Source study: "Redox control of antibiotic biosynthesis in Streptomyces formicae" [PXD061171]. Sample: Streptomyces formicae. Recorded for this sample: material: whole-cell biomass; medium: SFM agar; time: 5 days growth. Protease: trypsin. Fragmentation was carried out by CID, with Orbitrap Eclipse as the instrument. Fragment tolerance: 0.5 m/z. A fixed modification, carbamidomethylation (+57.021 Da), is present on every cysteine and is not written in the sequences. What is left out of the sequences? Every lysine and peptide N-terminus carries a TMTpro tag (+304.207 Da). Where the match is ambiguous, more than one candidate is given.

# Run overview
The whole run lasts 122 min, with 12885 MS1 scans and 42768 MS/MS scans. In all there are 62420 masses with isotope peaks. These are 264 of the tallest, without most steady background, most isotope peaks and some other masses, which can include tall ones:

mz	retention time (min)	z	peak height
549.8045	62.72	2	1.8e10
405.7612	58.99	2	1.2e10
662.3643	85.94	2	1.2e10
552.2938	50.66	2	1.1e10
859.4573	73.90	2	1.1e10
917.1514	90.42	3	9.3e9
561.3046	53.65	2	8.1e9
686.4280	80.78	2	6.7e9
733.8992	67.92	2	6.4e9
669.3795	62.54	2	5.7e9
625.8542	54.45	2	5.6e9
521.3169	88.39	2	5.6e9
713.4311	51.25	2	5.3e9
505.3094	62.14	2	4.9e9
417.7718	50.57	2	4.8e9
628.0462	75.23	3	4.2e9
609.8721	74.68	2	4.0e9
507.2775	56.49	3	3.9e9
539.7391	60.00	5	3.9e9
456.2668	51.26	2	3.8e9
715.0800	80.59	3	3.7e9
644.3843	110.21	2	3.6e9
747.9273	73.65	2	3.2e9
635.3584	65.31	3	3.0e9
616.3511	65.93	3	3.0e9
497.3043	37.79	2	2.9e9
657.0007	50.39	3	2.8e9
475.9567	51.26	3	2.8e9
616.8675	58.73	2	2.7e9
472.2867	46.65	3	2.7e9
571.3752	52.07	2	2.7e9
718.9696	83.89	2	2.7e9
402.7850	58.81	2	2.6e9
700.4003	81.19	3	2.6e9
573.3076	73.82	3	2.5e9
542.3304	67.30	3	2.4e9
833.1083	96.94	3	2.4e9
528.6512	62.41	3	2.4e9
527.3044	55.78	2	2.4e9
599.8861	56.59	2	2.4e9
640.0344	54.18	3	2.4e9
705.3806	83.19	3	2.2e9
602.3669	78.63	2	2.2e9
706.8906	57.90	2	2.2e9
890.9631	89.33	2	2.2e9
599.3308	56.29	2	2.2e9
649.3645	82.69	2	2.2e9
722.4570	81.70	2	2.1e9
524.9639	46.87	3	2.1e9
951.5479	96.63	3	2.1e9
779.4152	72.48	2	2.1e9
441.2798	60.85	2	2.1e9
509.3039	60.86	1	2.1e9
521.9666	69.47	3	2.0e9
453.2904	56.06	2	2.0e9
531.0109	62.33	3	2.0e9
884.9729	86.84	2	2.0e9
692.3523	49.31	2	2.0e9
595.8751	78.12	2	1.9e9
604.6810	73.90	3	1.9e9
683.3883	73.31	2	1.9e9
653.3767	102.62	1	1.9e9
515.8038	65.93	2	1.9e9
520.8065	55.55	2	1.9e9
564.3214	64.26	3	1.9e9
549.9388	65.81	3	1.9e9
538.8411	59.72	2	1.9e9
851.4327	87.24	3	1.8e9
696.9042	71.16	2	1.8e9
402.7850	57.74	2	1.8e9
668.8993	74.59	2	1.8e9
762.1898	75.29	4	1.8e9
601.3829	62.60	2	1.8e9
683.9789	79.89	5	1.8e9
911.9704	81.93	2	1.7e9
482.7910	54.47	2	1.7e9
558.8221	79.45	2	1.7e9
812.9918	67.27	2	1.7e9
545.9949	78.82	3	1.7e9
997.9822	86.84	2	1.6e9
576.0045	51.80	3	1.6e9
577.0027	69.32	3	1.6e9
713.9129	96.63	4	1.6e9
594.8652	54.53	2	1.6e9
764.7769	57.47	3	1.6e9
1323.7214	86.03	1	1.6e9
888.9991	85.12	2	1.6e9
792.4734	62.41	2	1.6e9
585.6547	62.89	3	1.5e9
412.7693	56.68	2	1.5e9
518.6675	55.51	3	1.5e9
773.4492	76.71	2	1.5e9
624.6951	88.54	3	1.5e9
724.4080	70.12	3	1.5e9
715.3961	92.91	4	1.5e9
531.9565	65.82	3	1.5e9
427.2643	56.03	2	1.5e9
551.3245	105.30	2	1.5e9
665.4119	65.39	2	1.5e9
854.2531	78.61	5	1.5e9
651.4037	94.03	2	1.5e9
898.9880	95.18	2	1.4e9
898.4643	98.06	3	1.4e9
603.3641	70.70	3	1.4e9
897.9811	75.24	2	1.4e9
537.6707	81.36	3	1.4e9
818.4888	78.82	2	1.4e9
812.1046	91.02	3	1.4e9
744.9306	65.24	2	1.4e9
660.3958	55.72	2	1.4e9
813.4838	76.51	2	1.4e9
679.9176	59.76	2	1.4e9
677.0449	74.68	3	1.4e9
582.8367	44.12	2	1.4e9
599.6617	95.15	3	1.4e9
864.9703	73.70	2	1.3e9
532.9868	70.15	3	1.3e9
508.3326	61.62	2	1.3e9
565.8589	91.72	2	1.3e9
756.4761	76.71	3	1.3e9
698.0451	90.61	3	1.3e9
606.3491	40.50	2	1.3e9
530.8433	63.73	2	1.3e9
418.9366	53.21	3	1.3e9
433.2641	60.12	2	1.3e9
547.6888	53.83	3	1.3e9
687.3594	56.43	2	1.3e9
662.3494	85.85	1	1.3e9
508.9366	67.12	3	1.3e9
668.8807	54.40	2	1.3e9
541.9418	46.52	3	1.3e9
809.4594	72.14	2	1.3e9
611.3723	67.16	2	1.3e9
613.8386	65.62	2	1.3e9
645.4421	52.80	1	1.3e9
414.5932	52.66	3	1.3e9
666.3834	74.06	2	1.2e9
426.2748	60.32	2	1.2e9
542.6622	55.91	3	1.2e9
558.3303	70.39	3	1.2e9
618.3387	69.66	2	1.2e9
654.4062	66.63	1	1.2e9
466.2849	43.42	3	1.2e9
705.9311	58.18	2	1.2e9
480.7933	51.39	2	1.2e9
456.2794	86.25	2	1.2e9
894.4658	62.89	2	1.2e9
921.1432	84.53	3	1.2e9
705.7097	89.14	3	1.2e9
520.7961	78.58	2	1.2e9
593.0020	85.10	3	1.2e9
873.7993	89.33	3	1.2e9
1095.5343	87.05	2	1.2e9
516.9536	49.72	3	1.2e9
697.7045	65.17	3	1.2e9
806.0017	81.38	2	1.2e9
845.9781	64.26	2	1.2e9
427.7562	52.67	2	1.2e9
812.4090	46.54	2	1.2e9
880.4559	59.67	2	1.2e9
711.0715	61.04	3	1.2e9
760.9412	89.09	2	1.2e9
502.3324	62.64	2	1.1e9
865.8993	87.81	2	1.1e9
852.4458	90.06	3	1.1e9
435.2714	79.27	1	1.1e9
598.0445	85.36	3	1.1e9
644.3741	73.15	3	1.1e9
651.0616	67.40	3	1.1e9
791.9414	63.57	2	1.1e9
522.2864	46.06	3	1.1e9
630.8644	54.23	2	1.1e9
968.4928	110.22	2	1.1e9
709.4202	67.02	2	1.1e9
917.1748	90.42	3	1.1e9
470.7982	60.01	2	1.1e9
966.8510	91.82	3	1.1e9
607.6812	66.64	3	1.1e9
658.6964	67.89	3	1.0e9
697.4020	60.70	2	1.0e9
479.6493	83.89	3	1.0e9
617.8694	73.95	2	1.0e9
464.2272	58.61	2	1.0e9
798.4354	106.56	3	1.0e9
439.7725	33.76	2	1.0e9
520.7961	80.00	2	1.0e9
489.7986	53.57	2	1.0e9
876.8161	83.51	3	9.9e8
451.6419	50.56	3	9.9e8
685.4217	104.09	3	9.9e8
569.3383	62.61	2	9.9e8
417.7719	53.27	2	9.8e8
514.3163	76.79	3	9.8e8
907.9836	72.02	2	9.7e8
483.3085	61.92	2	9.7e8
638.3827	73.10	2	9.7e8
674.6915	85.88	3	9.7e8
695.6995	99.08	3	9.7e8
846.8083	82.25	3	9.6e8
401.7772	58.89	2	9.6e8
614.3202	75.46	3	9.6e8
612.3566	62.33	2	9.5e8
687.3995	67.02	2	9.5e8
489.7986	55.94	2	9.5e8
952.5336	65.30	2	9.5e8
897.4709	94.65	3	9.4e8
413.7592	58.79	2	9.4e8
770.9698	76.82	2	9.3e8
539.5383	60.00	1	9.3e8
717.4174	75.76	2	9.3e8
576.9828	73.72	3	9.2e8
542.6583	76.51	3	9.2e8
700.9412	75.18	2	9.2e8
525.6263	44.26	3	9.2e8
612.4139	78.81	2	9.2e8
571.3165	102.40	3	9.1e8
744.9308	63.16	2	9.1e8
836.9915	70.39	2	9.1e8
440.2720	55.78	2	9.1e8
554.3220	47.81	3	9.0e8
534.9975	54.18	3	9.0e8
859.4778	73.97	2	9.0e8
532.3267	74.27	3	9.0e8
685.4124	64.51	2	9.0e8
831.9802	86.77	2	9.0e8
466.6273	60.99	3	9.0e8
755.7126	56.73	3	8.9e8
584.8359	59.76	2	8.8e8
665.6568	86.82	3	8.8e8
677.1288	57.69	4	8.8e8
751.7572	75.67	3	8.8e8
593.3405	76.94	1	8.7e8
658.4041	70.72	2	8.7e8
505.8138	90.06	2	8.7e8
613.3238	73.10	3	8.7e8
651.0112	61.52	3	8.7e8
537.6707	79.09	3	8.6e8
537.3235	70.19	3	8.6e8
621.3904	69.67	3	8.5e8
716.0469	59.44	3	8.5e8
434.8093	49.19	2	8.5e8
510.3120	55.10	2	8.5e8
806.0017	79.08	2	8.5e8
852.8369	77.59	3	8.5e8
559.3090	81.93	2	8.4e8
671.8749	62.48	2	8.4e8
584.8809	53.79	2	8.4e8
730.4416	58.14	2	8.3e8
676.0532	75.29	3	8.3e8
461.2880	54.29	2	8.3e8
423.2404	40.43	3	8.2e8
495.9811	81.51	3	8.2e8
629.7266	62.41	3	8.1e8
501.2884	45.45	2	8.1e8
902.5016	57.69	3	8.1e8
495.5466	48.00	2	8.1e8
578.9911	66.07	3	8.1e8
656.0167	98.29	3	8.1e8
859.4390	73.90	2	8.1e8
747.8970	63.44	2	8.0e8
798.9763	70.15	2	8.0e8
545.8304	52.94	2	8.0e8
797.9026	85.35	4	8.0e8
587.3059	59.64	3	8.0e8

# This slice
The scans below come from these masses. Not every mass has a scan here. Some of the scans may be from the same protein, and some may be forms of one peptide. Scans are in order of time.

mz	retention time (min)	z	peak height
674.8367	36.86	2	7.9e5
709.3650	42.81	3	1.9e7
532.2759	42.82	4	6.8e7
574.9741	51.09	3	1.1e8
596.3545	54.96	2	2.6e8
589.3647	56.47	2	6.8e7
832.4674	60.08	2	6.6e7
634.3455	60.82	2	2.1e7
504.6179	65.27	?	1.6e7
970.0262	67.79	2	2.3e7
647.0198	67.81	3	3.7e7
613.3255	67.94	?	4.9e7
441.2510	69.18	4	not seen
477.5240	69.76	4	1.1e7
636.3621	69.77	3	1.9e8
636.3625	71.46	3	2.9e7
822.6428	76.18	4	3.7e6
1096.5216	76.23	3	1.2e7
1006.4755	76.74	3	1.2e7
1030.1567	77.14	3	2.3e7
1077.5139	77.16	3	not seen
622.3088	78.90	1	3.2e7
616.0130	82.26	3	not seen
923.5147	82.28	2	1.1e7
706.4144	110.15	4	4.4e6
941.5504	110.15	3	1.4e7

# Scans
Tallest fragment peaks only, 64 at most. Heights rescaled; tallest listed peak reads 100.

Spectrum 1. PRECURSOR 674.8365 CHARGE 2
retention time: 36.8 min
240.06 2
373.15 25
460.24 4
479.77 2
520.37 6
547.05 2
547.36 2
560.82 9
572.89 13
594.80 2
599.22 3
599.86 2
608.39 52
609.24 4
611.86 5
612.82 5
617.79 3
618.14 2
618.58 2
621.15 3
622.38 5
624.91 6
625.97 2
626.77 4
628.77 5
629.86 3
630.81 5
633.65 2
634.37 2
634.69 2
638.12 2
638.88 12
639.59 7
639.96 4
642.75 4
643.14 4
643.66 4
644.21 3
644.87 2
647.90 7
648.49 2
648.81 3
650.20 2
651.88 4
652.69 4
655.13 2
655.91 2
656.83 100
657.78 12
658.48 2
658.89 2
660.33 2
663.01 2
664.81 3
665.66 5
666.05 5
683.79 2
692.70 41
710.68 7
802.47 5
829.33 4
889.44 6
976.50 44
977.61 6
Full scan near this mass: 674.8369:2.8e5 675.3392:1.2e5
Likeliest peptide: SGAPNASSPAAD (99%)
Protein: Single-stranded DNA-binding protein (KY5_2580, A0A291Q7S6)
Interpreted peaks: 976.50 [b(8)]; 373.15 [y(4)]; 977.61 [b(8) iso1]; 520.37 [b(3)]; 889.44 [b(7)]; 802.47 [b(6)]; 460.24 [y(5)]; 829.33 [y(9)]

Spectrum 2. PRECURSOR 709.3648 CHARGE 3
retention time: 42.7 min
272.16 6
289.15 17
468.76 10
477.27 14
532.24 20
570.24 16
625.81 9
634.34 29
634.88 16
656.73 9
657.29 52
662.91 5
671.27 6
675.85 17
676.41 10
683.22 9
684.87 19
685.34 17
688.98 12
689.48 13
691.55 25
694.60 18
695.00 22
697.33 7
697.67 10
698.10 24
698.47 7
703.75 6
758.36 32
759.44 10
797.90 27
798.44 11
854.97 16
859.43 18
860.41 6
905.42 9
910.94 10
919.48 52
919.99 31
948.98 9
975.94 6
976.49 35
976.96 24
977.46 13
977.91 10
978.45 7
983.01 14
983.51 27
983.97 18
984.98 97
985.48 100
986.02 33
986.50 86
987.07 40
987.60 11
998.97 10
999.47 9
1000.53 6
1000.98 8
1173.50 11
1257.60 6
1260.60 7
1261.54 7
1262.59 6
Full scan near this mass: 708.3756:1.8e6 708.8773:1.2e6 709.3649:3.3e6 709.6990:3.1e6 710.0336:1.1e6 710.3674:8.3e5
Likeliest peptide: LRQHNWQTPENENR (99%)
Protein: Single-stranded DNA-binding protein (KY5_2580, A0A291Q7S6)
Interpreted peaks: 919.48 [b(12)²⁺]; 976.49 [b(13)²⁺]; 758.36 [y(6)]; 634.34 [b(7)²⁺]; 797.90 [b(10)²⁺]; 532.24 [y(4)]; 684.87 [b(8)²⁺]; 859.43 [y(7)]; 675.85 [b(8)-H2O²⁺]; 289.15 [y(2)]; 854.97 [b(11)²⁺ or y(13)²⁺]; 477.27 [b(5)²⁺]; 1173.50 [y(9)]; 910.94 [b(12)-NH3²⁺ or b(12)-H2O²⁺]; 759.44 [y(6) iso1]; 625.81 [b(7)-NH3²⁺ or b(7)-H2O²⁺]; 272.16 [y(2)-NH3]; 860.41 [y(7) iso1]

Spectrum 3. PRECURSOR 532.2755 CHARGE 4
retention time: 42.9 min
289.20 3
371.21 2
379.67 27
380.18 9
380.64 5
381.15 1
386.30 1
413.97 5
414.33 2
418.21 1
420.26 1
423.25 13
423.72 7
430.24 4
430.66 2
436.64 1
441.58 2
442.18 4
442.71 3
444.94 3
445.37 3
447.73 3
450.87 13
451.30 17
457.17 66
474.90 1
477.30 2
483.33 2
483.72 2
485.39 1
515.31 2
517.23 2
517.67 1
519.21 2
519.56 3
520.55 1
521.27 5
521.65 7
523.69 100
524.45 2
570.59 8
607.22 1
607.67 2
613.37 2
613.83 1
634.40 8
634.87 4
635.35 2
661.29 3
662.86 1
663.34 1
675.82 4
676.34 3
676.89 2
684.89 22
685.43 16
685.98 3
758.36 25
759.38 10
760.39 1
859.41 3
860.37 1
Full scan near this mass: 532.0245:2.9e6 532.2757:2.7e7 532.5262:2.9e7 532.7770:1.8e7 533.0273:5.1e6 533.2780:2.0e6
The same neutral mass as scan 2, at another charge and at about the same time. The peaks in common include that scan's b(7)²⁺, b(8)²⁺, y(2), y(6) and y(7).
Likeliest peptide: LRQHNWQTPENENR (99%)
Protein: Single-stranded DNA-binding protein (KY5_2580, A0A291Q7S6)
Interpreted peaks: 457.17 [b(8)³⁺]; 379.67 [y(6)²⁺]; 758.36 [y(6)]; 684.89 [b(8)²⁺]; 423.25 [b(7)³⁺]; 759.38 [y(6) iso1]; 634.40 [b(7)²⁺]; 430.24 [y(7)²⁺]; 289.20 [y(2)]; 859.41 [y(7)]; 661.29 [y(5)]; 860.37 [y(7) iso1]

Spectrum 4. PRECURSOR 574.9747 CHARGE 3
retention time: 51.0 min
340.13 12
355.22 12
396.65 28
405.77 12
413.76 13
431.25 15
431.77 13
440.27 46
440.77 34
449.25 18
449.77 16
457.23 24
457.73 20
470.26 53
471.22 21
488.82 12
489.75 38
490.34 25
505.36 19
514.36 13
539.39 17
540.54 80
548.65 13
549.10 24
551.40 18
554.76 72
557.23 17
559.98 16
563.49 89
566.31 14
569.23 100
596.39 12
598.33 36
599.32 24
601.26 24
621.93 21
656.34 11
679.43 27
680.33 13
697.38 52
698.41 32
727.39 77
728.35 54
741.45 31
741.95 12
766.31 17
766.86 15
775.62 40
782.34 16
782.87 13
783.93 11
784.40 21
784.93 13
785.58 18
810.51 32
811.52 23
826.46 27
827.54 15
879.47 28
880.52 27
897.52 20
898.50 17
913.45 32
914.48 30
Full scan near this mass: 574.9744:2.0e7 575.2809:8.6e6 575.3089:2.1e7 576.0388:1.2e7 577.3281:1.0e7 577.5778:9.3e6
Likeliest peptide: AYGTLSVEQGTHR (99%)
Protein: Peptide chain release factor 2 (prfB, A0A291Q8M4)
Interpreted peaks: 569.23 [p-H2O³⁺]; 563.49 [b(8)²⁺]; 727.39 [y(6)]; 470.26 [y(4)]; 697.38 [b(4)]; 440.27 [b(6)-H2O²⁺]; 598.33 [y(5)]; 810.51 [b(5)]; 913.45 [y(8)]; 879.47 [b(6)-H2O]; 679.43 [b(4)-H2O]; 826.46 [y(7)]; 457.23 [y(8)²⁺]; 471.22 [y(4) iso1]; 897.52 [b(6)]; 449.25 [b(6)²⁺]; 539.39 [b(2)]; 827.54 [y(7) iso1]; 413.76 [y(7)²⁺]; 680.33 [b(4)-H2O iso1]; 596.39 [b(3)]

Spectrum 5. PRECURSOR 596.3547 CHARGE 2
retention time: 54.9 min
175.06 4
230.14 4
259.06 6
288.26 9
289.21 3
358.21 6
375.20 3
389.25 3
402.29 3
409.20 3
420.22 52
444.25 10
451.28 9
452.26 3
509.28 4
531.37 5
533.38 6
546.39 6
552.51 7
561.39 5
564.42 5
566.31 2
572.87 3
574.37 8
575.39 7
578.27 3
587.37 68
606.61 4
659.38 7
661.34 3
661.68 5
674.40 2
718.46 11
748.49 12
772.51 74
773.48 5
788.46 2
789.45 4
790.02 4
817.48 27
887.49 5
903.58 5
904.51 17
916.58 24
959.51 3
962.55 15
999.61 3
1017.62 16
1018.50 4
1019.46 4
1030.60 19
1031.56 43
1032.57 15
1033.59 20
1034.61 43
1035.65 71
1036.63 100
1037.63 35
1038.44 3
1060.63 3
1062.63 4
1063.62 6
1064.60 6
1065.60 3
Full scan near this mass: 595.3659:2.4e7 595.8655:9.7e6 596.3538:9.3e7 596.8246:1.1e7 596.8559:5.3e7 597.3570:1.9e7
Likeliest peptide: DLQGVVTR (99%)
Protein: Peptidase C39-like domain-containing protein (KY5_1182c, A0A291Q361)
Interpreted peaks: 772.51 [y(7)]; 587.37 [p-H2O²⁺]; 420.22 [b(1)]; 817.48 [b(5)]; 916.58 [b(6)]; 1017.62 [b(7)]; 718.46 [b(4)]; 659.38 [y(6)]; 358.21 [y(3)-NH3]; 533.38 [b(2)]; 773.48 [y(7) iso1]; 531.37 [y(5)]; 1018.50 [b(7) iso1]; 175.06 [y(1)]; 375.20 [y(3)]; 661.34 [b(3)]; 999.61 [b(7)-H2O]

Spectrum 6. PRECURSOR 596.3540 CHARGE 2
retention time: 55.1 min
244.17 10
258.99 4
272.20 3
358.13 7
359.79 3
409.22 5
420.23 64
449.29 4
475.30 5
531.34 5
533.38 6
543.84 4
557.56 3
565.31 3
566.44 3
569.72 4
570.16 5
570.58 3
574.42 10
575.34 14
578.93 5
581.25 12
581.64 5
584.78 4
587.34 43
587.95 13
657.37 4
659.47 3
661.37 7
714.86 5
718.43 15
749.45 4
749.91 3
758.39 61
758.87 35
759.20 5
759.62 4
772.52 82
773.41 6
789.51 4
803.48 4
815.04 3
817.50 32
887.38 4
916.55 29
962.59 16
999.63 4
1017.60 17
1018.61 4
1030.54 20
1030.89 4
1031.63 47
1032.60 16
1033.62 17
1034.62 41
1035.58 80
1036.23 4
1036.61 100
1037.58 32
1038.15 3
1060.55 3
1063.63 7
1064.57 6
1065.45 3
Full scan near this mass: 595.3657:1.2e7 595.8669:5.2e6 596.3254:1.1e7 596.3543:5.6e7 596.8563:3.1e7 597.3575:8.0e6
Same precursor as scan 5 and at about the same time. The peaks in common include scan 5's b(3), b(4), b(5), b(6), b(7), y(5), y(6) and y(7).
Likeliest peptide: DLQGVVTR (99%)
Protein: Peptidase C39-like domain-containing protein (KY5_1182c, A0A291Q361)
Interpreted peaks: 772.52 [y(7)]; 420.23 [b(1)]; 587.34 [p-H2O²⁺]; 817.50 [b(5)]; 916.55 [b(6)]; 1017.60 [b(7)]; 718.43 [b(4)]; 358.13 [y(3)-NH3]; 661.37 [b(3)]; 773.41 [y(7) iso1]; 533.38 [b(2)]; 531.34 [y(5)]; 999.63 [b(7)-H2O]; 1018.61 [b(7) iso1]; 789.51 [a(5)]; 659.47 [y(6)]

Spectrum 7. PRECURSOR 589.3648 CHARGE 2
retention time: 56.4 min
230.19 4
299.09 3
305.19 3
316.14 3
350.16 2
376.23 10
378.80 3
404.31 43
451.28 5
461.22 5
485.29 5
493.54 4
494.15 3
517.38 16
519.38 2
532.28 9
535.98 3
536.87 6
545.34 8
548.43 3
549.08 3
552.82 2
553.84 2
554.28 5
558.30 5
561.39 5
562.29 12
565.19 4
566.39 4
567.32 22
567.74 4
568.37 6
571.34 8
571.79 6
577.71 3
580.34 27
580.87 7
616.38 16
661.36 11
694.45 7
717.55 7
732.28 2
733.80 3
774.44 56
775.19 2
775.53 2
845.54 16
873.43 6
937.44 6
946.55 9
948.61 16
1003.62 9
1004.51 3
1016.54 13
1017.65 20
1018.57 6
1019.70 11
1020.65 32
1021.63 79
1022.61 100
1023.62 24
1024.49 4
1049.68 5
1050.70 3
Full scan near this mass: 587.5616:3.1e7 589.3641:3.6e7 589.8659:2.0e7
Likeliest peptide: RTVLATAAA (99%)
Protein: Peptidase C39-like domain-containing protein (KY5_1182c, A0A291Q361)
Interpreted peaks: 774.44 [b(4)]; 404.31 [y(5)]; 580.34 [p-H2O²⁺]; 1017.65 [b(7)]; 517.38 [y(6)]; 616.38 [y(7)]; 845.54 [b(5)]; 562.29 [b(2)]; 661.36 [b(3)]; 946.55 [b(6)]; 545.34 [b(2)-NH3]; 1018.57 [b(7) iso1]; 461.22 [b(1)]

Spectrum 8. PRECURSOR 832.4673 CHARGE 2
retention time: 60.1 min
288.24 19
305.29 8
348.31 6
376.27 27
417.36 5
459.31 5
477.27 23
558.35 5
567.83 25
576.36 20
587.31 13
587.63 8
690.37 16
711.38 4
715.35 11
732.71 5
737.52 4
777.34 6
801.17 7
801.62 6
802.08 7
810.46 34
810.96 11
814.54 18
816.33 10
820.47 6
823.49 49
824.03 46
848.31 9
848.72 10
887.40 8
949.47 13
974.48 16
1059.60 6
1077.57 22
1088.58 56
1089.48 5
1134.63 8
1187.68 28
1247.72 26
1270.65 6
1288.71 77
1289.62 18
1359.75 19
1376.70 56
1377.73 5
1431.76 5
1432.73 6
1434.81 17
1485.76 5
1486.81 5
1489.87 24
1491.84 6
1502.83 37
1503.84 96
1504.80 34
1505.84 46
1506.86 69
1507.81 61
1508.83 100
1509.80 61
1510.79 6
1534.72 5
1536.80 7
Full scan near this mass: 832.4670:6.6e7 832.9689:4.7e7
Likeliest peptide: ATVNSATQGIELR (99%)
Protein: DNA 3'-5' helicase (KY5_6030c, A0A291QHL9)
Interpreted peaks: 1288.71 [y(12)]; 1088.58 [y(10)]; 1376.70 [b(11)]; 823.49 [p-H2O²⁺]; 1187.68 [y(11)]; 376.27 [b(1)]; 1247.72 [b(10)]; 1489.87 [b(12)]; 477.27 [b(2)]; 1077.57 [b(8)]; 576.36 [b(3)]; 1359.75 [b(11)-NH3]; 288.24 [y(2)]; 1289.62 [y(12) iso1]; 974.48 [y(9)]; 690.37 [b(4)]; 587.31 [y(5)]; 949.47 [b(7)]; 715.35 [y(6)]; 816.33 [y(7)]; 887.40 [y(8)]; 1134.63 [b(9)]; 777.34 [b(5)]; 820.47 [a(6)]; 348.31 [a(1)]; 1270.65 [y(12)-H2O]; 1059.60 [b(8)-H2O]; 558.35 [b(3)-H2O]; 417.36 [y(3)]; 459.31 [b(2)-H2O]; 1377.73 [b(11) iso1]; 1089.48 [y(10) iso1]

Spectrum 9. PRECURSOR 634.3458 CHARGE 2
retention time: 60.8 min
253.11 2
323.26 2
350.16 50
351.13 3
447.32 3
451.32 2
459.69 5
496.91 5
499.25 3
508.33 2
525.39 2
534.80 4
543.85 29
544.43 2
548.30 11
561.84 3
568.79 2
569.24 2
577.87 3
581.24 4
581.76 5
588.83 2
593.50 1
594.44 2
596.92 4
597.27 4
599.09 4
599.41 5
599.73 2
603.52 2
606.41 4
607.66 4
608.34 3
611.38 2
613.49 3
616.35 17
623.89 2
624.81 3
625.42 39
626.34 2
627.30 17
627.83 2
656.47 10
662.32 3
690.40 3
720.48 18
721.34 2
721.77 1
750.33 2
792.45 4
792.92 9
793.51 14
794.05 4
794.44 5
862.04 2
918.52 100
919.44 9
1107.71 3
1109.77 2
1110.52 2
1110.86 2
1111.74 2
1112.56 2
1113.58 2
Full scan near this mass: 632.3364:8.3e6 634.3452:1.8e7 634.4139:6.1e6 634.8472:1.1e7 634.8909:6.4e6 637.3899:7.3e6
Likeliest peptide: TLSNPTPAY (99%)
Protein: Heparin binding hemagglutinin HbhA (KY5_3754c, A0A291QAW6)
Interpreted peaks: 918.52 [b(6)]; 350.16 [y(3)]; 625.42 [p-H2O²⁺]; 720.48 [b(4)]; 548.30 [y(5)]; 919.44 [b(6) iso1]; 606.41 [b(3)]; 662.32 [y(6)]; 351.13 [y(3) iso1]; 721.34 [b(4) iso1]; 451.32 [y(4)]; 253.11 [y(2)]

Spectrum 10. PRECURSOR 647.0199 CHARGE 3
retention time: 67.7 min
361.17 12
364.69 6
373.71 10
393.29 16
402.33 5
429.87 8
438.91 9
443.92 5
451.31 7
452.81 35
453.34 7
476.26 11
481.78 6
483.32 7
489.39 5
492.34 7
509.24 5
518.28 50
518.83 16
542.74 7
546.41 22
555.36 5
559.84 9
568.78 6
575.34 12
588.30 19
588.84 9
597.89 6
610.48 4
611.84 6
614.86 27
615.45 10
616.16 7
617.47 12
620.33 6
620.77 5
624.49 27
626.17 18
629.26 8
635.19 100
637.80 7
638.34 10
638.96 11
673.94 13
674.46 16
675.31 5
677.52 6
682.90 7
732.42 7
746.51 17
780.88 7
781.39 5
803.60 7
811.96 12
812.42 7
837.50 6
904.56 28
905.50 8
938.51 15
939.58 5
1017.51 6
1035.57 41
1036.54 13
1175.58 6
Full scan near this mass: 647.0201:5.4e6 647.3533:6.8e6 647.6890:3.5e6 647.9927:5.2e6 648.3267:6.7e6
Likeliest peptide: AIGVTGTPTYVVDGER (99%)
Protein: Protein-disulfide isomerase (KY5_1329, A0A291Q4B7)
Interpreted peaks: 518.28 [y(9)²⁺]; 1035.57 [y(9)]; 452.81 [b(7)²⁺]; 904.56 [b(7)]; 624.49 [b(10)-H2O²⁺]; 546.41 [b(3)]; 588.30 [y(11)-H2O²⁺]; 746.51 [b(5)]; 674.46 [y(6)]; 938.51 [y(8)]; 1036.54 [y(9) iso1]; 673.94 [b(11)-H2O²⁺]; 361.17 [y(3)]; 575.34 [y(5)]; 617.47 [a(4)]; 476.26 [y(4)]; 638.96 [y(12)-H2O²⁺]; 559.84 [y(10)-H2O²⁺]; 905.50 [b(7) iso1]; 492.34 [b(8)-H2O²⁺]; 803.60 [b(6)]; 682.90 [b(11)²⁺]; 837.50 [y(7)]; 1175.58 [y(11)-H2O]; 1017.51 [y(9)-H2O]; 568.78 [y(10)²⁺]; 939.58 [y(8) iso1]; 489.39 [b(2)]; 675.31 [y(6) iso1]

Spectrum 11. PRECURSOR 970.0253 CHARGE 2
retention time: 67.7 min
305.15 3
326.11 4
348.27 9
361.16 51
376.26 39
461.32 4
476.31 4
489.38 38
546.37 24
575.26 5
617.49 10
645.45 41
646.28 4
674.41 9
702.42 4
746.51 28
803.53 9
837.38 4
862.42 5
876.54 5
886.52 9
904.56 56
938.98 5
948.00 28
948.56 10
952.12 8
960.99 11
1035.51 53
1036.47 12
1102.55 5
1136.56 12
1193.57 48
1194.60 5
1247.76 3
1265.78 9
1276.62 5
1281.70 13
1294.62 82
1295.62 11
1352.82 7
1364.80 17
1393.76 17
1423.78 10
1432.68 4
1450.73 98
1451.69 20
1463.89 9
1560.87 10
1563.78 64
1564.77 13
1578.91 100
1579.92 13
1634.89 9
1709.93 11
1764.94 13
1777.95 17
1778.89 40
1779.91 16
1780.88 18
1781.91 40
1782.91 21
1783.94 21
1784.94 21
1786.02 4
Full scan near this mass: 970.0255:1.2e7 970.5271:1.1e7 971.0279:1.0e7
Same neutral mass as scan 10, in a different charge state and at about the same time. The peaks in common include scan 10's b(6), b(7), y(3), y(4), y(5), y(6), y(7) and y(9).
Likeliest peptide: AIGVTGTPTYVVDGER (99%)
Protein: Protein-disulfide isomerase (KY5_1329, A0A291Q4B7)
Interpreted peaks: 1578.91 [b(13)]; 1450.73 [y(14)]; 1294.62 [y(12)]; 1563.78 [y(15)]; 904.56 [b(7)]; 1035.51 [y(9)]; 361.16 [y(3)]; 1193.57 [y(11)]; 645.45 [b(4)]; 376.26 [b(1)]; 489.38 [b(2)]; 746.51 [b(5)]; 546.37 [b(3)]; 1451.69 [y(14) iso1]; 1393.76 [y(13)]; 1364.80 [b(11)]; 1564.77 [y(15) iso1]; 1764.94 [b(15)]; 1579.92 [b(13) iso1]; 1136.56 [y(10)]; 1036.47 [y(9) iso1]; 960.99 [p-H2O²⁺]; 1295.62 [y(12) iso1]; 1560.87 [b(13)-H2O]; 617.49 [a(4)]; 803.53 [b(6)]; 1463.89 [b(12)]; 1265.78 [b(10)]; 348.27 [a(1)]; 674.41 [y(6)]; 886.52 [b(7)-H2O]; 1102.55 [b(9)]; 1194.60 [y(11) iso1]; 575.26 [y(5)]; 1276.62 [y(12)-H2O]; 876.54 [a(7)]; 646.28 [b(4) iso1]; 1432.68 [y(14)-H2O]; 461.32 [a(2)]; 837.38 [y(7)]; 476.31 [y(4)]; 1247.76 [b(10)-H2O]

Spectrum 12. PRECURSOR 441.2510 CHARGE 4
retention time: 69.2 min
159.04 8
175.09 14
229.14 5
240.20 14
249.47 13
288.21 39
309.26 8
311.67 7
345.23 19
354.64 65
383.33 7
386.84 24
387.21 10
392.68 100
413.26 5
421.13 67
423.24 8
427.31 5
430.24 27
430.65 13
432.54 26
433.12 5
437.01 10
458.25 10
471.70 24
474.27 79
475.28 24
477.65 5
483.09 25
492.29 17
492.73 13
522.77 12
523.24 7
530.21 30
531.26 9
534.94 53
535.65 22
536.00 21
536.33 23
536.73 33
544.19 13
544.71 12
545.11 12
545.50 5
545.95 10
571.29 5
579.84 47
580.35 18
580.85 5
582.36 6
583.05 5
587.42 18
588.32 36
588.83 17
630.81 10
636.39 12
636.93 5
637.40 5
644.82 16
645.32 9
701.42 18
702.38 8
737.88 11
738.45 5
Likeliest peptide: RREWENIWLR (99%)
Protein: Peptidase C39-like domain-containing protein (KY5_1182c, A0A291Q361)
Interpreted peaks: 392.68 [b(6)³⁺]; 474.27 [y(3)]; 354.64 [b(5)³⁺]; 288.21 [y(2)]; 588.32 [b(6)²⁺]; 530.21 [b(9)³⁺]; 475.28 [y(3) iso1]; 587.42 [y(4)]; 701.42 [y(5)]; 644.82 [b(7)²⁺]; 175.09 [y(1)]; 737.88 [b(8)²⁺]; 437.01 [p-H2O⁴⁺]; 309.26 [b(2)²⁺]; 159.04 [W immonium]; 702.38 [y(5) iso1]

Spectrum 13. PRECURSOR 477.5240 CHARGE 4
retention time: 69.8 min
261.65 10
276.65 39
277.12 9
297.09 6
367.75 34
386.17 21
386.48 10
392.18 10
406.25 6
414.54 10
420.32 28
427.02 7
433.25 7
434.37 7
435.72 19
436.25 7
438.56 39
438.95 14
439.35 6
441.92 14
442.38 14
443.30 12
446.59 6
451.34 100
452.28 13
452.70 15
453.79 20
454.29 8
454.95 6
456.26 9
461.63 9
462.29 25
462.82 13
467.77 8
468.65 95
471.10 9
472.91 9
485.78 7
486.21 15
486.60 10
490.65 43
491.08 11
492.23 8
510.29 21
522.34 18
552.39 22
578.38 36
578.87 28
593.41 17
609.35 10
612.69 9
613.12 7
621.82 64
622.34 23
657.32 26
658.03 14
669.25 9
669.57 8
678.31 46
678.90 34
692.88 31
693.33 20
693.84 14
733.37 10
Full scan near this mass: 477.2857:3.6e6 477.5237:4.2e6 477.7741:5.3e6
Likeliest peptide: DLAEHIGDSLTK (99%)
Protein: Single-stranded DNA-binding protein (KY5_2580, A0A291Q7S6)
Interpreted peaks: 451.34 [y(1)]; 621.82 [b(9)²⁺]; 678.31 [b(10)²⁺]; 578.38 [b(8)²⁺]; 420.32 [b(1)]; 552.39 [y(2)]; 452.28 [y(1) iso1]; 462.82 [y(6)²⁺]; 733.37 [b(4)]; 433.25 [y(1)-H2O]

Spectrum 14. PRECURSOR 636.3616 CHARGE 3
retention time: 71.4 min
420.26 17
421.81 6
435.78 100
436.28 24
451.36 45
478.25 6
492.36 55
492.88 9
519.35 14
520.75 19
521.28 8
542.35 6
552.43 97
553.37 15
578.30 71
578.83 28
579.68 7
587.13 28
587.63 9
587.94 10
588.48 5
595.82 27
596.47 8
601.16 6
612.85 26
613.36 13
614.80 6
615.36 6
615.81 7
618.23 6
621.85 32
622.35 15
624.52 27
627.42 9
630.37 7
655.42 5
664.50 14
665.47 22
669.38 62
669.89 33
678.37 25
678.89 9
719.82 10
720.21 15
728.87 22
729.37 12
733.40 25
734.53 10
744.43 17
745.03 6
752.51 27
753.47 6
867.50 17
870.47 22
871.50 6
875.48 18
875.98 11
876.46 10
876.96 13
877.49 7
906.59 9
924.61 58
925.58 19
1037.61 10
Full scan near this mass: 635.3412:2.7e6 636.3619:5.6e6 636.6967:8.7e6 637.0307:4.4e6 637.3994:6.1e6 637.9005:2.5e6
Same neutral mass as scan 13, at another charge, but 2 min later. Recurring here: scan 13's b(1), b(4), b(8)²⁺, b(9)²⁺, b(10)²⁺, y(1) and y(2).
Likeliest peptide: DLAEHIGDSLTK (99%)
Protein: Single-stranded DNA-binding protein (KY5_2580, A0A291Q7S6)
Interpreted peaks: 435.78 [b(5)²⁺]; 552.43 [y(2)]; 578.30 [b(8)²⁺]; 669.38 [b(10)-H2O²⁺]; 924.61 [y(6)]; 492.36 [b(6)²⁺]; 451.36 [y(1)]; 621.85 [b(9)²⁺]; 752.51 [y(4)]; 612.85 [b(9)-H2O²⁺]; 733.40 [b(4)]; 678.37 [b(10)²⁺]; 665.47 [y(3)]; 728.87 [b(11)²⁺]; 870.47 [b(5)]; 520.75 [b(7)²⁺]; 925.58 [y(6) iso1]; 867.50 [y(5)]; 744.43 [y(11)²⁺]; 420.26 [b(1)]; 553.37 [y(2) iso1]; 519.35 [y(7)²⁺]; 1037.61 [y(7)]; 871.50 [b(5) iso1]; 753.47 [y(4) iso1]

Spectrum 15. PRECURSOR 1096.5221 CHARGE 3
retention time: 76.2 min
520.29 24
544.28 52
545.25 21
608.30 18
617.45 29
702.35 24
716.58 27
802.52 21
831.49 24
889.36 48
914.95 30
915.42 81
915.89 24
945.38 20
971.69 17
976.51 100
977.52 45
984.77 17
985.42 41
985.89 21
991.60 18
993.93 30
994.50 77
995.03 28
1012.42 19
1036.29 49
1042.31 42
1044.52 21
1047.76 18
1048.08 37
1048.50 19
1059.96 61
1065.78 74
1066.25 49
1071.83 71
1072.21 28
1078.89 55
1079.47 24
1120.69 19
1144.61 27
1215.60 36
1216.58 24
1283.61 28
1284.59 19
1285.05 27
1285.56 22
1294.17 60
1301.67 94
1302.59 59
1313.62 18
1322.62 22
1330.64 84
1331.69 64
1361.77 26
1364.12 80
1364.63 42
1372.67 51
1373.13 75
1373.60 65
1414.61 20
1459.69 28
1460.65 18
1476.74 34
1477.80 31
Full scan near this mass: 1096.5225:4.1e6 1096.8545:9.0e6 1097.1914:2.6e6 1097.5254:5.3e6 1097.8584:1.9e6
Relative to scan 1, the neutral mass is about 1938.89 Da heavier. Shared peaks include that scan's b(3), b(6), b(7) and b(8).
Likeliest peptide: SGAPNASSPAADPWNTGTPATSGWGTPGTAAAG (90%)
Protein: Single-stranded DNA-binding protein (KY5_2580, A0A291Q7S6)
Interpreted peaks: 976.51 [b(8)]; 1301.67 [y(15)]; 1330.64 [b(12)]; 915.42 [b(16)²⁺]; 1373.13 [b(26)²⁺]; 1331.69 [b(12) iso1]; 1302.59 [y(15) iso1]; 544.28 [y(7)]; 889.36 [b(7)]; 977.52 [b(8) iso1]; 1042.31 [b(19)²⁺]; 1215.60 [b(11)]; 993.93 [b(18)²⁺]; 617.45 [b(4)]; 1459.69 [y(17)]; 1283.61 [y(15)-H2O]; 1144.61 [b(10)]; 1216.58 [b(11) iso1]; 520.29 [b(3)]; 702.35 [y(9)]; 1322.62 [b(25)²⁺]; 802.52 [b(6)]; 545.25 [y(7) iso1]; 945.38 [y(11)]; 1284.59 [y(15)-H2O iso1]; 1460.65 [y(17) iso1]; 608.30 [b(11)²⁺]

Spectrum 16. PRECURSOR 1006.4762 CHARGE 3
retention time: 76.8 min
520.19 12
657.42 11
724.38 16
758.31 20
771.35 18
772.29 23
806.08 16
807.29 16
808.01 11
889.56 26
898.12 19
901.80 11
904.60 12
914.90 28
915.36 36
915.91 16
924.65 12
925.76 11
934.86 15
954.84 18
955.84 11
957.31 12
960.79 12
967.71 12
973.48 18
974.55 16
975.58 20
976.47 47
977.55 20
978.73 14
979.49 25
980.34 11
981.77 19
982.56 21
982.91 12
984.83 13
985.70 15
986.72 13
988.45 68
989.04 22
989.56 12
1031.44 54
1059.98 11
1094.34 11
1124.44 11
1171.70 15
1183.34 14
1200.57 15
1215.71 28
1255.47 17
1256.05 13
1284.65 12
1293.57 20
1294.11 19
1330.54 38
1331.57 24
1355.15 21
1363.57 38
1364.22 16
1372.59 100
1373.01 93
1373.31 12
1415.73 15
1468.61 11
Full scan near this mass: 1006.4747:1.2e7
Compared with scan 15, this peptide measures about 270.14 Da lighter. Shared peaks include scan 15's b(3), b(7), b(8), b(11), b(12) and b(16)²⁺. Moved by the same mass: that scan's y(15) to 1031.44 (y(11) here).
Likeliest peptide: SGAPNASSPAADPWNTGTPATSGWGTPGT (90%)
Protein: Single-stranded DNA-binding protein (KY5_2580, A0A291Q7S6)
Interpreted peaks: 1372.59 [b(26)²⁺]; 1031.44 [y(11)]; 976.47 [b(8)]; 1330.54 [b(12)]; 1363.57 [b(26)-H2O²⁺]; 915.36 [b(16)²⁺]; 1215.71 [b(11)]; 889.56 [b(7)]; 1331.57 [b(12) iso1]; 1293.57 [b(24)²⁺]; 977.55 [b(8) iso1]; 1200.57 [b(23)²⁺]; 520.19 [b(3)]

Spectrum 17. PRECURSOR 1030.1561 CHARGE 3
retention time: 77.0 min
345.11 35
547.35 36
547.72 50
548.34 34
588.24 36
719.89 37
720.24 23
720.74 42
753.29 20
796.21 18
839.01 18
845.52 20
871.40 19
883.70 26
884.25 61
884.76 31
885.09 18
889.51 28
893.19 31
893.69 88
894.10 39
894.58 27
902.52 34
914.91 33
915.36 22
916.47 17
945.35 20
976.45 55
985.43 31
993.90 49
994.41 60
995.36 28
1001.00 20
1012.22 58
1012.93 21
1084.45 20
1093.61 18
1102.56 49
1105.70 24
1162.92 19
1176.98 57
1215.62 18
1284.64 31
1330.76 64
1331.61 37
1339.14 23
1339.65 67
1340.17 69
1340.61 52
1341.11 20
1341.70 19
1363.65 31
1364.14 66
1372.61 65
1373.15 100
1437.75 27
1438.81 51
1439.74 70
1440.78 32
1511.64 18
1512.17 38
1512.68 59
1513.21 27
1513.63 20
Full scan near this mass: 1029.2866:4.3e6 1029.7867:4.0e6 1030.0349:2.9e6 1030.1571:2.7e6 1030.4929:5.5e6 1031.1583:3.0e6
Against scan 16, this peptide measures about 71.04 Da heavier. The peaks in common include scan 16's b(7), b(8), b(11), b(12), b(16)²⁺ and b(26)²⁺. Moved by the same mass: scan 16's y(11) to 1102.56 (y(12) here).
Likeliest peptide: SGAPNASSPAADPWNTGTPATSGWGTPGTA (60%); or another sequence or form (40%)
Protein: Single-stranded DNA-binding protein (KY5_2580, A0A291Q7S6), if the peptide is right
Interpreted peaks: 1372.61 [b(26)²⁺]; 1330.76 [b(12)]; 994.41 [b(18)²⁺]; 976.45 [b(8)]; 1102.56 [y(12)]; 1331.61 [b(12) iso1]; 345.11 [y(4)]; 914.91 [b(16)²⁺]; 1363.65 [b(26)-H2O²⁺]; 1284.64 [b(24)-H2O²⁺]; 889.51 [b(7)]; 1084.45 [y(12)-H2O]; 871.40 [b(7)-H2O]; 1215.62 [b(11)]

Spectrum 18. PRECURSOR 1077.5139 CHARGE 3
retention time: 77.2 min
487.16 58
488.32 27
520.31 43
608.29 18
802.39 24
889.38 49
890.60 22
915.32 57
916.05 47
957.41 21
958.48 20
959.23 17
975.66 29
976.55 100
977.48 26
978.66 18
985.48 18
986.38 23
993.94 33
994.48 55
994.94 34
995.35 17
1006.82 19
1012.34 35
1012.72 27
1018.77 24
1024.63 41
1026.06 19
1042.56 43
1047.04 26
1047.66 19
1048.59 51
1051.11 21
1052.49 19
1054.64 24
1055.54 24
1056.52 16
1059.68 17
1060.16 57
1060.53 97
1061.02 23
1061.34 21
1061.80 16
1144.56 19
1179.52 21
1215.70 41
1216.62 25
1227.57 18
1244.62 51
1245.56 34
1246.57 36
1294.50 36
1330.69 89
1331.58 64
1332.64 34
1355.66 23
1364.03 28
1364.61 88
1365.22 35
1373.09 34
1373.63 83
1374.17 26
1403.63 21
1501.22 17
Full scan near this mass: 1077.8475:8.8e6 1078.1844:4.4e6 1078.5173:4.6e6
Relative to scan 15, this peptide measures about 57.02 Da lighter. The peaks in common include scan 15's b(7), b(8), b(10), b(11), b(12), b(16)²⁺, b(19)²⁺ and b(26)²⁺. Shifted by that mass: that scan's y(7) to 487.16 (y(6) here), y(15) to 1244.62 (y(14) here).
Likeliest peptide: SGAPNASSPAADPWNTGTPATSGWGTPGTAAA (90%)
Protein: Single-stranded DNA-binding protein (KY5_2580, A0A291Q7S6)
Interpreted peaks: 976.55 [b(8)]; 1330.69 [b(12)]; 1331.58 [b(12) iso1]; 487.16 [y(6)]; 915.32 [b(16)²⁺]; 994.48 [b(18)²⁺]; 1244.62 [y(14)]; 889.38 [b(7)]; 520.31 [b(3)]; 1042.56 [b(19)²⁺]; 1215.70 [b(11)]; 1245.56 [y(14) iso1]; 1373.09 [b(26)²⁺]; 977.48 [b(8) iso1]; 1216.62 [b(11) iso1]; 1055.54 [b(9)-H2O]; 802.39 [b(6)]; 957.41 [y(11)-H2O]; 1144.56 [b(10)]

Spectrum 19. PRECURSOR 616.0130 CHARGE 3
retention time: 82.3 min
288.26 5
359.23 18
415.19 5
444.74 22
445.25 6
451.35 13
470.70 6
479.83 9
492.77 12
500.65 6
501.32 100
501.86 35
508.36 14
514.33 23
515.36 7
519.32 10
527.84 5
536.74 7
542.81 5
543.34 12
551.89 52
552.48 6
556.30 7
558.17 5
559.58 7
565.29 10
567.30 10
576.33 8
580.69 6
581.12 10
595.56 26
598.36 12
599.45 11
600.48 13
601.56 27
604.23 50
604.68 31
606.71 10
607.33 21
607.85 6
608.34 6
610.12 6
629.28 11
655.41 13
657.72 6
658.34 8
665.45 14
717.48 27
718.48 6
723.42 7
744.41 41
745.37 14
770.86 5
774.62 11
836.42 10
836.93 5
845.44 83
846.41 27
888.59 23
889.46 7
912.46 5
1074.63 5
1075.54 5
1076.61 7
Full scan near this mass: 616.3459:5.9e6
Likeliest peptide: LTVVGNLTDDPELR (99%)
Protein: Single-stranded DNA-binding protein (KY5_2580, A0A291Q7S6)
Interpreted peaks: 501.32 [b(7)²⁺ or b(2)-H2O]; 845.44 [y(7)]; 551.89 [b(8)²⁺]; 744.41 [y(6)]; 846.41 [y(7) iso1]; 717.48 [b(4)]; 888.59 [b(6)]; 514.33 [y(4)]; 745.37 [y(6) iso1]; 655.41 [y(12)-H2O²⁺]; 600.48 [b(3)-H2O or b(9)-H2O²⁺]; 774.62 [b(5)]; 629.28 [y(5)]; 836.42 [b(13)²⁺]; 519.32 [b(2)]; 565.29 [y(10)²⁺]; 479.83 [y(8)²⁺]; 889.46 [b(6) iso1]; 515.36 [y(4) iso1]; 536.74 [y(9)²⁺]; 556.30 [y(10)-H2O²⁺]; 718.48 [b(4) iso1]; 527.84 [y(9)-H2O²⁺]; 288.26 [y(2)]

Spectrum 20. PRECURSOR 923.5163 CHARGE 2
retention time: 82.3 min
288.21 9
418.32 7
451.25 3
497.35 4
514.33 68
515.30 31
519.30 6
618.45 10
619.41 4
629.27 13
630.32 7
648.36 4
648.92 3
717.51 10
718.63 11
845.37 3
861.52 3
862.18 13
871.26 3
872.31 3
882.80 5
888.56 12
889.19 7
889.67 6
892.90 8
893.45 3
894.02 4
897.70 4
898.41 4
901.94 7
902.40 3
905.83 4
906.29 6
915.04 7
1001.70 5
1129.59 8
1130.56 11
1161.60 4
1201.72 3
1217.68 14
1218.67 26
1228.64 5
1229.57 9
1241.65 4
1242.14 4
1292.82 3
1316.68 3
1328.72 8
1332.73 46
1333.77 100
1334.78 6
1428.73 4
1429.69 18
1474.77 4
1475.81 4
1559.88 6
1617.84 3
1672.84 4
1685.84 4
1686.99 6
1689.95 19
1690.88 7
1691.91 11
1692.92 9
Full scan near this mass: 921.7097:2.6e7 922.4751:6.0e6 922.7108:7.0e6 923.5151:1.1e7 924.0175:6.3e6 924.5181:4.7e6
The same neutral mass as scan 19, at another charge and at about the same time. The peaks in common include scan 19's b(2), b(4), b(6), y(2), y(4), y(5) and y(7).
Likeliest peptide: LTVVGNLTDDPELR (99%)
Protein: Single-stranded DNA-binding protein (KY5_2580, A0A291Q7S6)
Interpreted peaks: 514.33 [y(4)]; 1332.73 [b(10)]; 515.30 [y(4) iso1]; 1429.69 [b(11)]; 1217.68 [b(9)]; 629.27 [y(5)]; 888.56 [b(6)]; 717.51 [b(4)]; 618.45 [b(3)]; 288.21 [y(2)]; 1129.59 [y(10)]; 418.32 [b(1)]; 630.32 [y(5) iso1]; 519.30 [b(2)]; 1228.64 [y(11)]; 1001.70 [b(7)]; 619.41 [b(3) iso1]; 1428.73 [y(13)]; 497.35 [y(4)-NH3]; 845.37 [y(7)]

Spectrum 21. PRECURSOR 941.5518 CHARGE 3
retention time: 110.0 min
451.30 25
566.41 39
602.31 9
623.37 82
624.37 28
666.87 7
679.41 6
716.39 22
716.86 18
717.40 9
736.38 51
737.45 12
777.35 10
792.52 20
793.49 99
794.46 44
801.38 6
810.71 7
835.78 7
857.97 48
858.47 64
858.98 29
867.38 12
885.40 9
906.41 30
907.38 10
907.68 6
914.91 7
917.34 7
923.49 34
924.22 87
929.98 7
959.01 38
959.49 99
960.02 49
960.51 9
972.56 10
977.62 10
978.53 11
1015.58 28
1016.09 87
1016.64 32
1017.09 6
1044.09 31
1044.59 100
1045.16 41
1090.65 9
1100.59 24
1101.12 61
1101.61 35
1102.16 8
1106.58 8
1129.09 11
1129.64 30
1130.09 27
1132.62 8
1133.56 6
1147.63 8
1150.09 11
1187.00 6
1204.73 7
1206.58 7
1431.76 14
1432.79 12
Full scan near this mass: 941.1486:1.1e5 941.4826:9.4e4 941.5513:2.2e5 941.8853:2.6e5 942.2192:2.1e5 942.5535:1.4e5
Likeliest peptide: VVVTDGASVAEVSTLLALGLGDK (99%)
Protein: ABC transporter (Iron.B12.siderophore.hemin), periplasmic substrate-binding component (KY5_0613c, A0A291Q1L7)
Interpreted peaks: 1044.59 [b(19)²⁺]; 959.49 [b(17)²⁺]; 793.49 [y(5)]; 623.37 [y(3)]; 1101.12 [b(20)²⁺]; 736.38 [y(4)]; 857.97 [b(15)-H2O²⁺]; 794.46 [y(5) iso1]; 566.41 [y(2)]; 923.49 [b(16)²⁺]; 1129.64 [b(21)²⁺]; 906.41 [y(6)]; 624.37 [y(3) iso1]; 1015.58 [b(18)²⁺ or b(8)-H2O]; 451.30 [y(1)]; 716.39 [b(12)²⁺]; 1431.76 [b(12)]; 737.45 [y(4) iso1]; 867.38 [b(15)²⁺]; 1432.79 [b(12) iso1]; 977.62 [y(7)]; 907.38 [y(6) iso1]; 1090.65 [y(8)]; 1132.62 [b(9)]; 929.98 [y(16)-H2O²⁺]; 666.87 [b(11)²⁺]; 1133.56 [b(9) iso1]; 1187.00 [b(22)²⁺]

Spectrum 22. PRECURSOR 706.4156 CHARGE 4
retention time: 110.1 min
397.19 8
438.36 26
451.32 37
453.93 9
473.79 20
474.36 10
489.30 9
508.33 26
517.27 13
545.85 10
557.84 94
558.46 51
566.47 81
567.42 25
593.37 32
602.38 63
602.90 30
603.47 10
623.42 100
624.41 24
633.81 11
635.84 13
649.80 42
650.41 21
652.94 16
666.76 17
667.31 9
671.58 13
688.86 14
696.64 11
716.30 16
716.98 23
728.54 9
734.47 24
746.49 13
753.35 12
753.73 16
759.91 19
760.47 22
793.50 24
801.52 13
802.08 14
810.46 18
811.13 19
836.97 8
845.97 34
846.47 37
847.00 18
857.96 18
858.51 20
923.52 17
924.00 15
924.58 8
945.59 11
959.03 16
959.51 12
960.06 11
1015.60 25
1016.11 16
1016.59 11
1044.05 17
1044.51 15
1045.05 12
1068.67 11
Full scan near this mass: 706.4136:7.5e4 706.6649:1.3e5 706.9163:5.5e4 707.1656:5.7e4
The same neutral mass as scan 21, at another charge and at about the same time. Shared peaks include scan 21's b(16)²⁺, b(17)²⁺, y(1), y(2), y(3) and y(5).
Likeliest peptide: VVVTDGASVAEVSTLLALGLGDK (99%)
Protein: ABC transporter (Iron.B12.siderophore.hemin), periplasmic substrate-binding component (KY5_0613c, A0A291Q1L7)
Interpreted peaks: 623.42 [y(3)]; 566.47 [y(2)]; 602.38 [b(3)]; 846.47 [y(14)²⁺]; 451.32 [y(1)]; 567.42 [y(2) iso1]; 1015.60 [b(18)²⁺ or b(8)-H2O]; 624.41 [y(3) iso1]; 793.50 [y(5)]; 759.91 [b(13)²⁺]; 810.46 [b(14)²⁺ or y(13)²⁺]; 923.52 [b(16)²⁺]; 1044.05 [b(19)²⁺]; 959.03 [b(17)²⁺]; 696.64 [y(11)²⁺]; 836.97 [y(14)-H2O²⁺]

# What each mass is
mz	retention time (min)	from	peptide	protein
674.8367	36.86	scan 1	SGAPNASSPAAD	Single-stranded DNA-binding protein (A0A291Q7S6)
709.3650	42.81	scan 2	LRQHNWQTPENENR	Single-stranded DNA-binding protein (A0A291Q7S6)
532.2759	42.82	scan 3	LRQHNWQTPENENR	Single-stranded DNA-binding protein (A0A291Q7S6)
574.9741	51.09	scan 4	AYGTLSVEQGTHR	prfB
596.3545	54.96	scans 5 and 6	DLQGVVTR	Peptidase C39-like domain-containing protein (A0A291Q361)
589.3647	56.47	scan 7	RTVLATAAA	Peptidase C39-like domain-containing protein (A0A291Q361)
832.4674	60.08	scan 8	ATVNSATQGIELR	DNA 3'-5' helicase (A0A291QHL9)
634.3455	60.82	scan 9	TLSNPTPAY	Heparin binding hemagglutinin HbhA (A0A291QAW6)
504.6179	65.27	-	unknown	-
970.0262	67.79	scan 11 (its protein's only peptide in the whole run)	AIGVTGTPTYVVDGER	Protein-disulfide isomerase (A0A291Q4B7) (rests on one peptide)
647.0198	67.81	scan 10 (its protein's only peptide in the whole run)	AIGVTGTPTYVVDGER	Protein-disulfide isomerase (A0A291Q4B7) (rests on one peptide)
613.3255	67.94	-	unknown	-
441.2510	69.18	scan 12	RREWENIWLR	Peptidase C39-like domain-containing protein (A0A291Q361)
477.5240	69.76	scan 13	DLAEHIGDSLTK	Single-stranded DNA-binding protein (A0A291Q7S6)
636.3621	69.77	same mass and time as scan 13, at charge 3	DLAEHIGDSLTK	Single-stranded DNA-binding protein (A0A291Q7S6)
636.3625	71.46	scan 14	DLAEHIGDSLTK	Single-stranded DNA-binding protein (A0A291Q7S6)
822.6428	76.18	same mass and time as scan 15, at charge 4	SGAPNASSPAADPWNTGTPATSGWGTPGTAAAG	Single-stranded DNA-binding protein (A0A291Q7S6)
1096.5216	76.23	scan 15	SGAPNASSPAADPWNTGTPATSGWGTPGTAAAG	Single-stranded DNA-binding protein (A0A291Q7S6)
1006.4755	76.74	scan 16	SGAPNASSPAADPWNTGTPATSGWGTPGT	Single-stranded DNA-binding protein (A0A291Q7S6)
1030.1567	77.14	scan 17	SGAPNASSPAADPWNTGTPATSGWGTPGTA (uncertain)	Single-stranded DNA-binding protein (A0A291Q7S6), if the peptide is right
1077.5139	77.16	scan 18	SGAPNASSPAADPWNTGTPATSGWGTPGTAAA	Single-stranded DNA-binding protein (A0A291Q7S6)
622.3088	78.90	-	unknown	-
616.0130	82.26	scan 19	LTVVGNLTDDPELR	Single-stranded DNA-binding protein (A0A291Q7S6)
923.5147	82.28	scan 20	LTVVGNLTDDPELR	Single-stranded DNA-binding protein (A0A291Q7S6)
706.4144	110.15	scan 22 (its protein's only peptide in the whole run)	VVVTDGASVAEVSTLLALGLGDK	ABC transporter (Iron.B12.siderophore.hemin), periplasmic substrate-binding component (A0A291Q1L7) (rests on one peptide)
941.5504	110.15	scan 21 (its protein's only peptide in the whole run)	VVVTDGASVAEVSTLLALGLGDK	ABC transporter (Iron.B12.siderophore.hemin), periplasmic substrate-binding component (A0A291Q1L7) (rests on one peptide)

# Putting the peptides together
- Scans 1, 2, 3, 13, 14, 15, 16, 18, 19 and 20: 7 peptides of Single-stranded DNA-binding protein (KY5_2580, A0A291Q7S6). These scans cover residues 8-21, 63-74, 84-97 and 123-155 of its 168 residues. Scan 17 may belong here too.
- Scans 5, 6, 7 and 12: 3 peptides of Peptidase C39-like domain-containing protein (KY5_1182c, A0A291Q361). These scans cover residues 4-12, 323-330 and 400-409 of its 449 residues.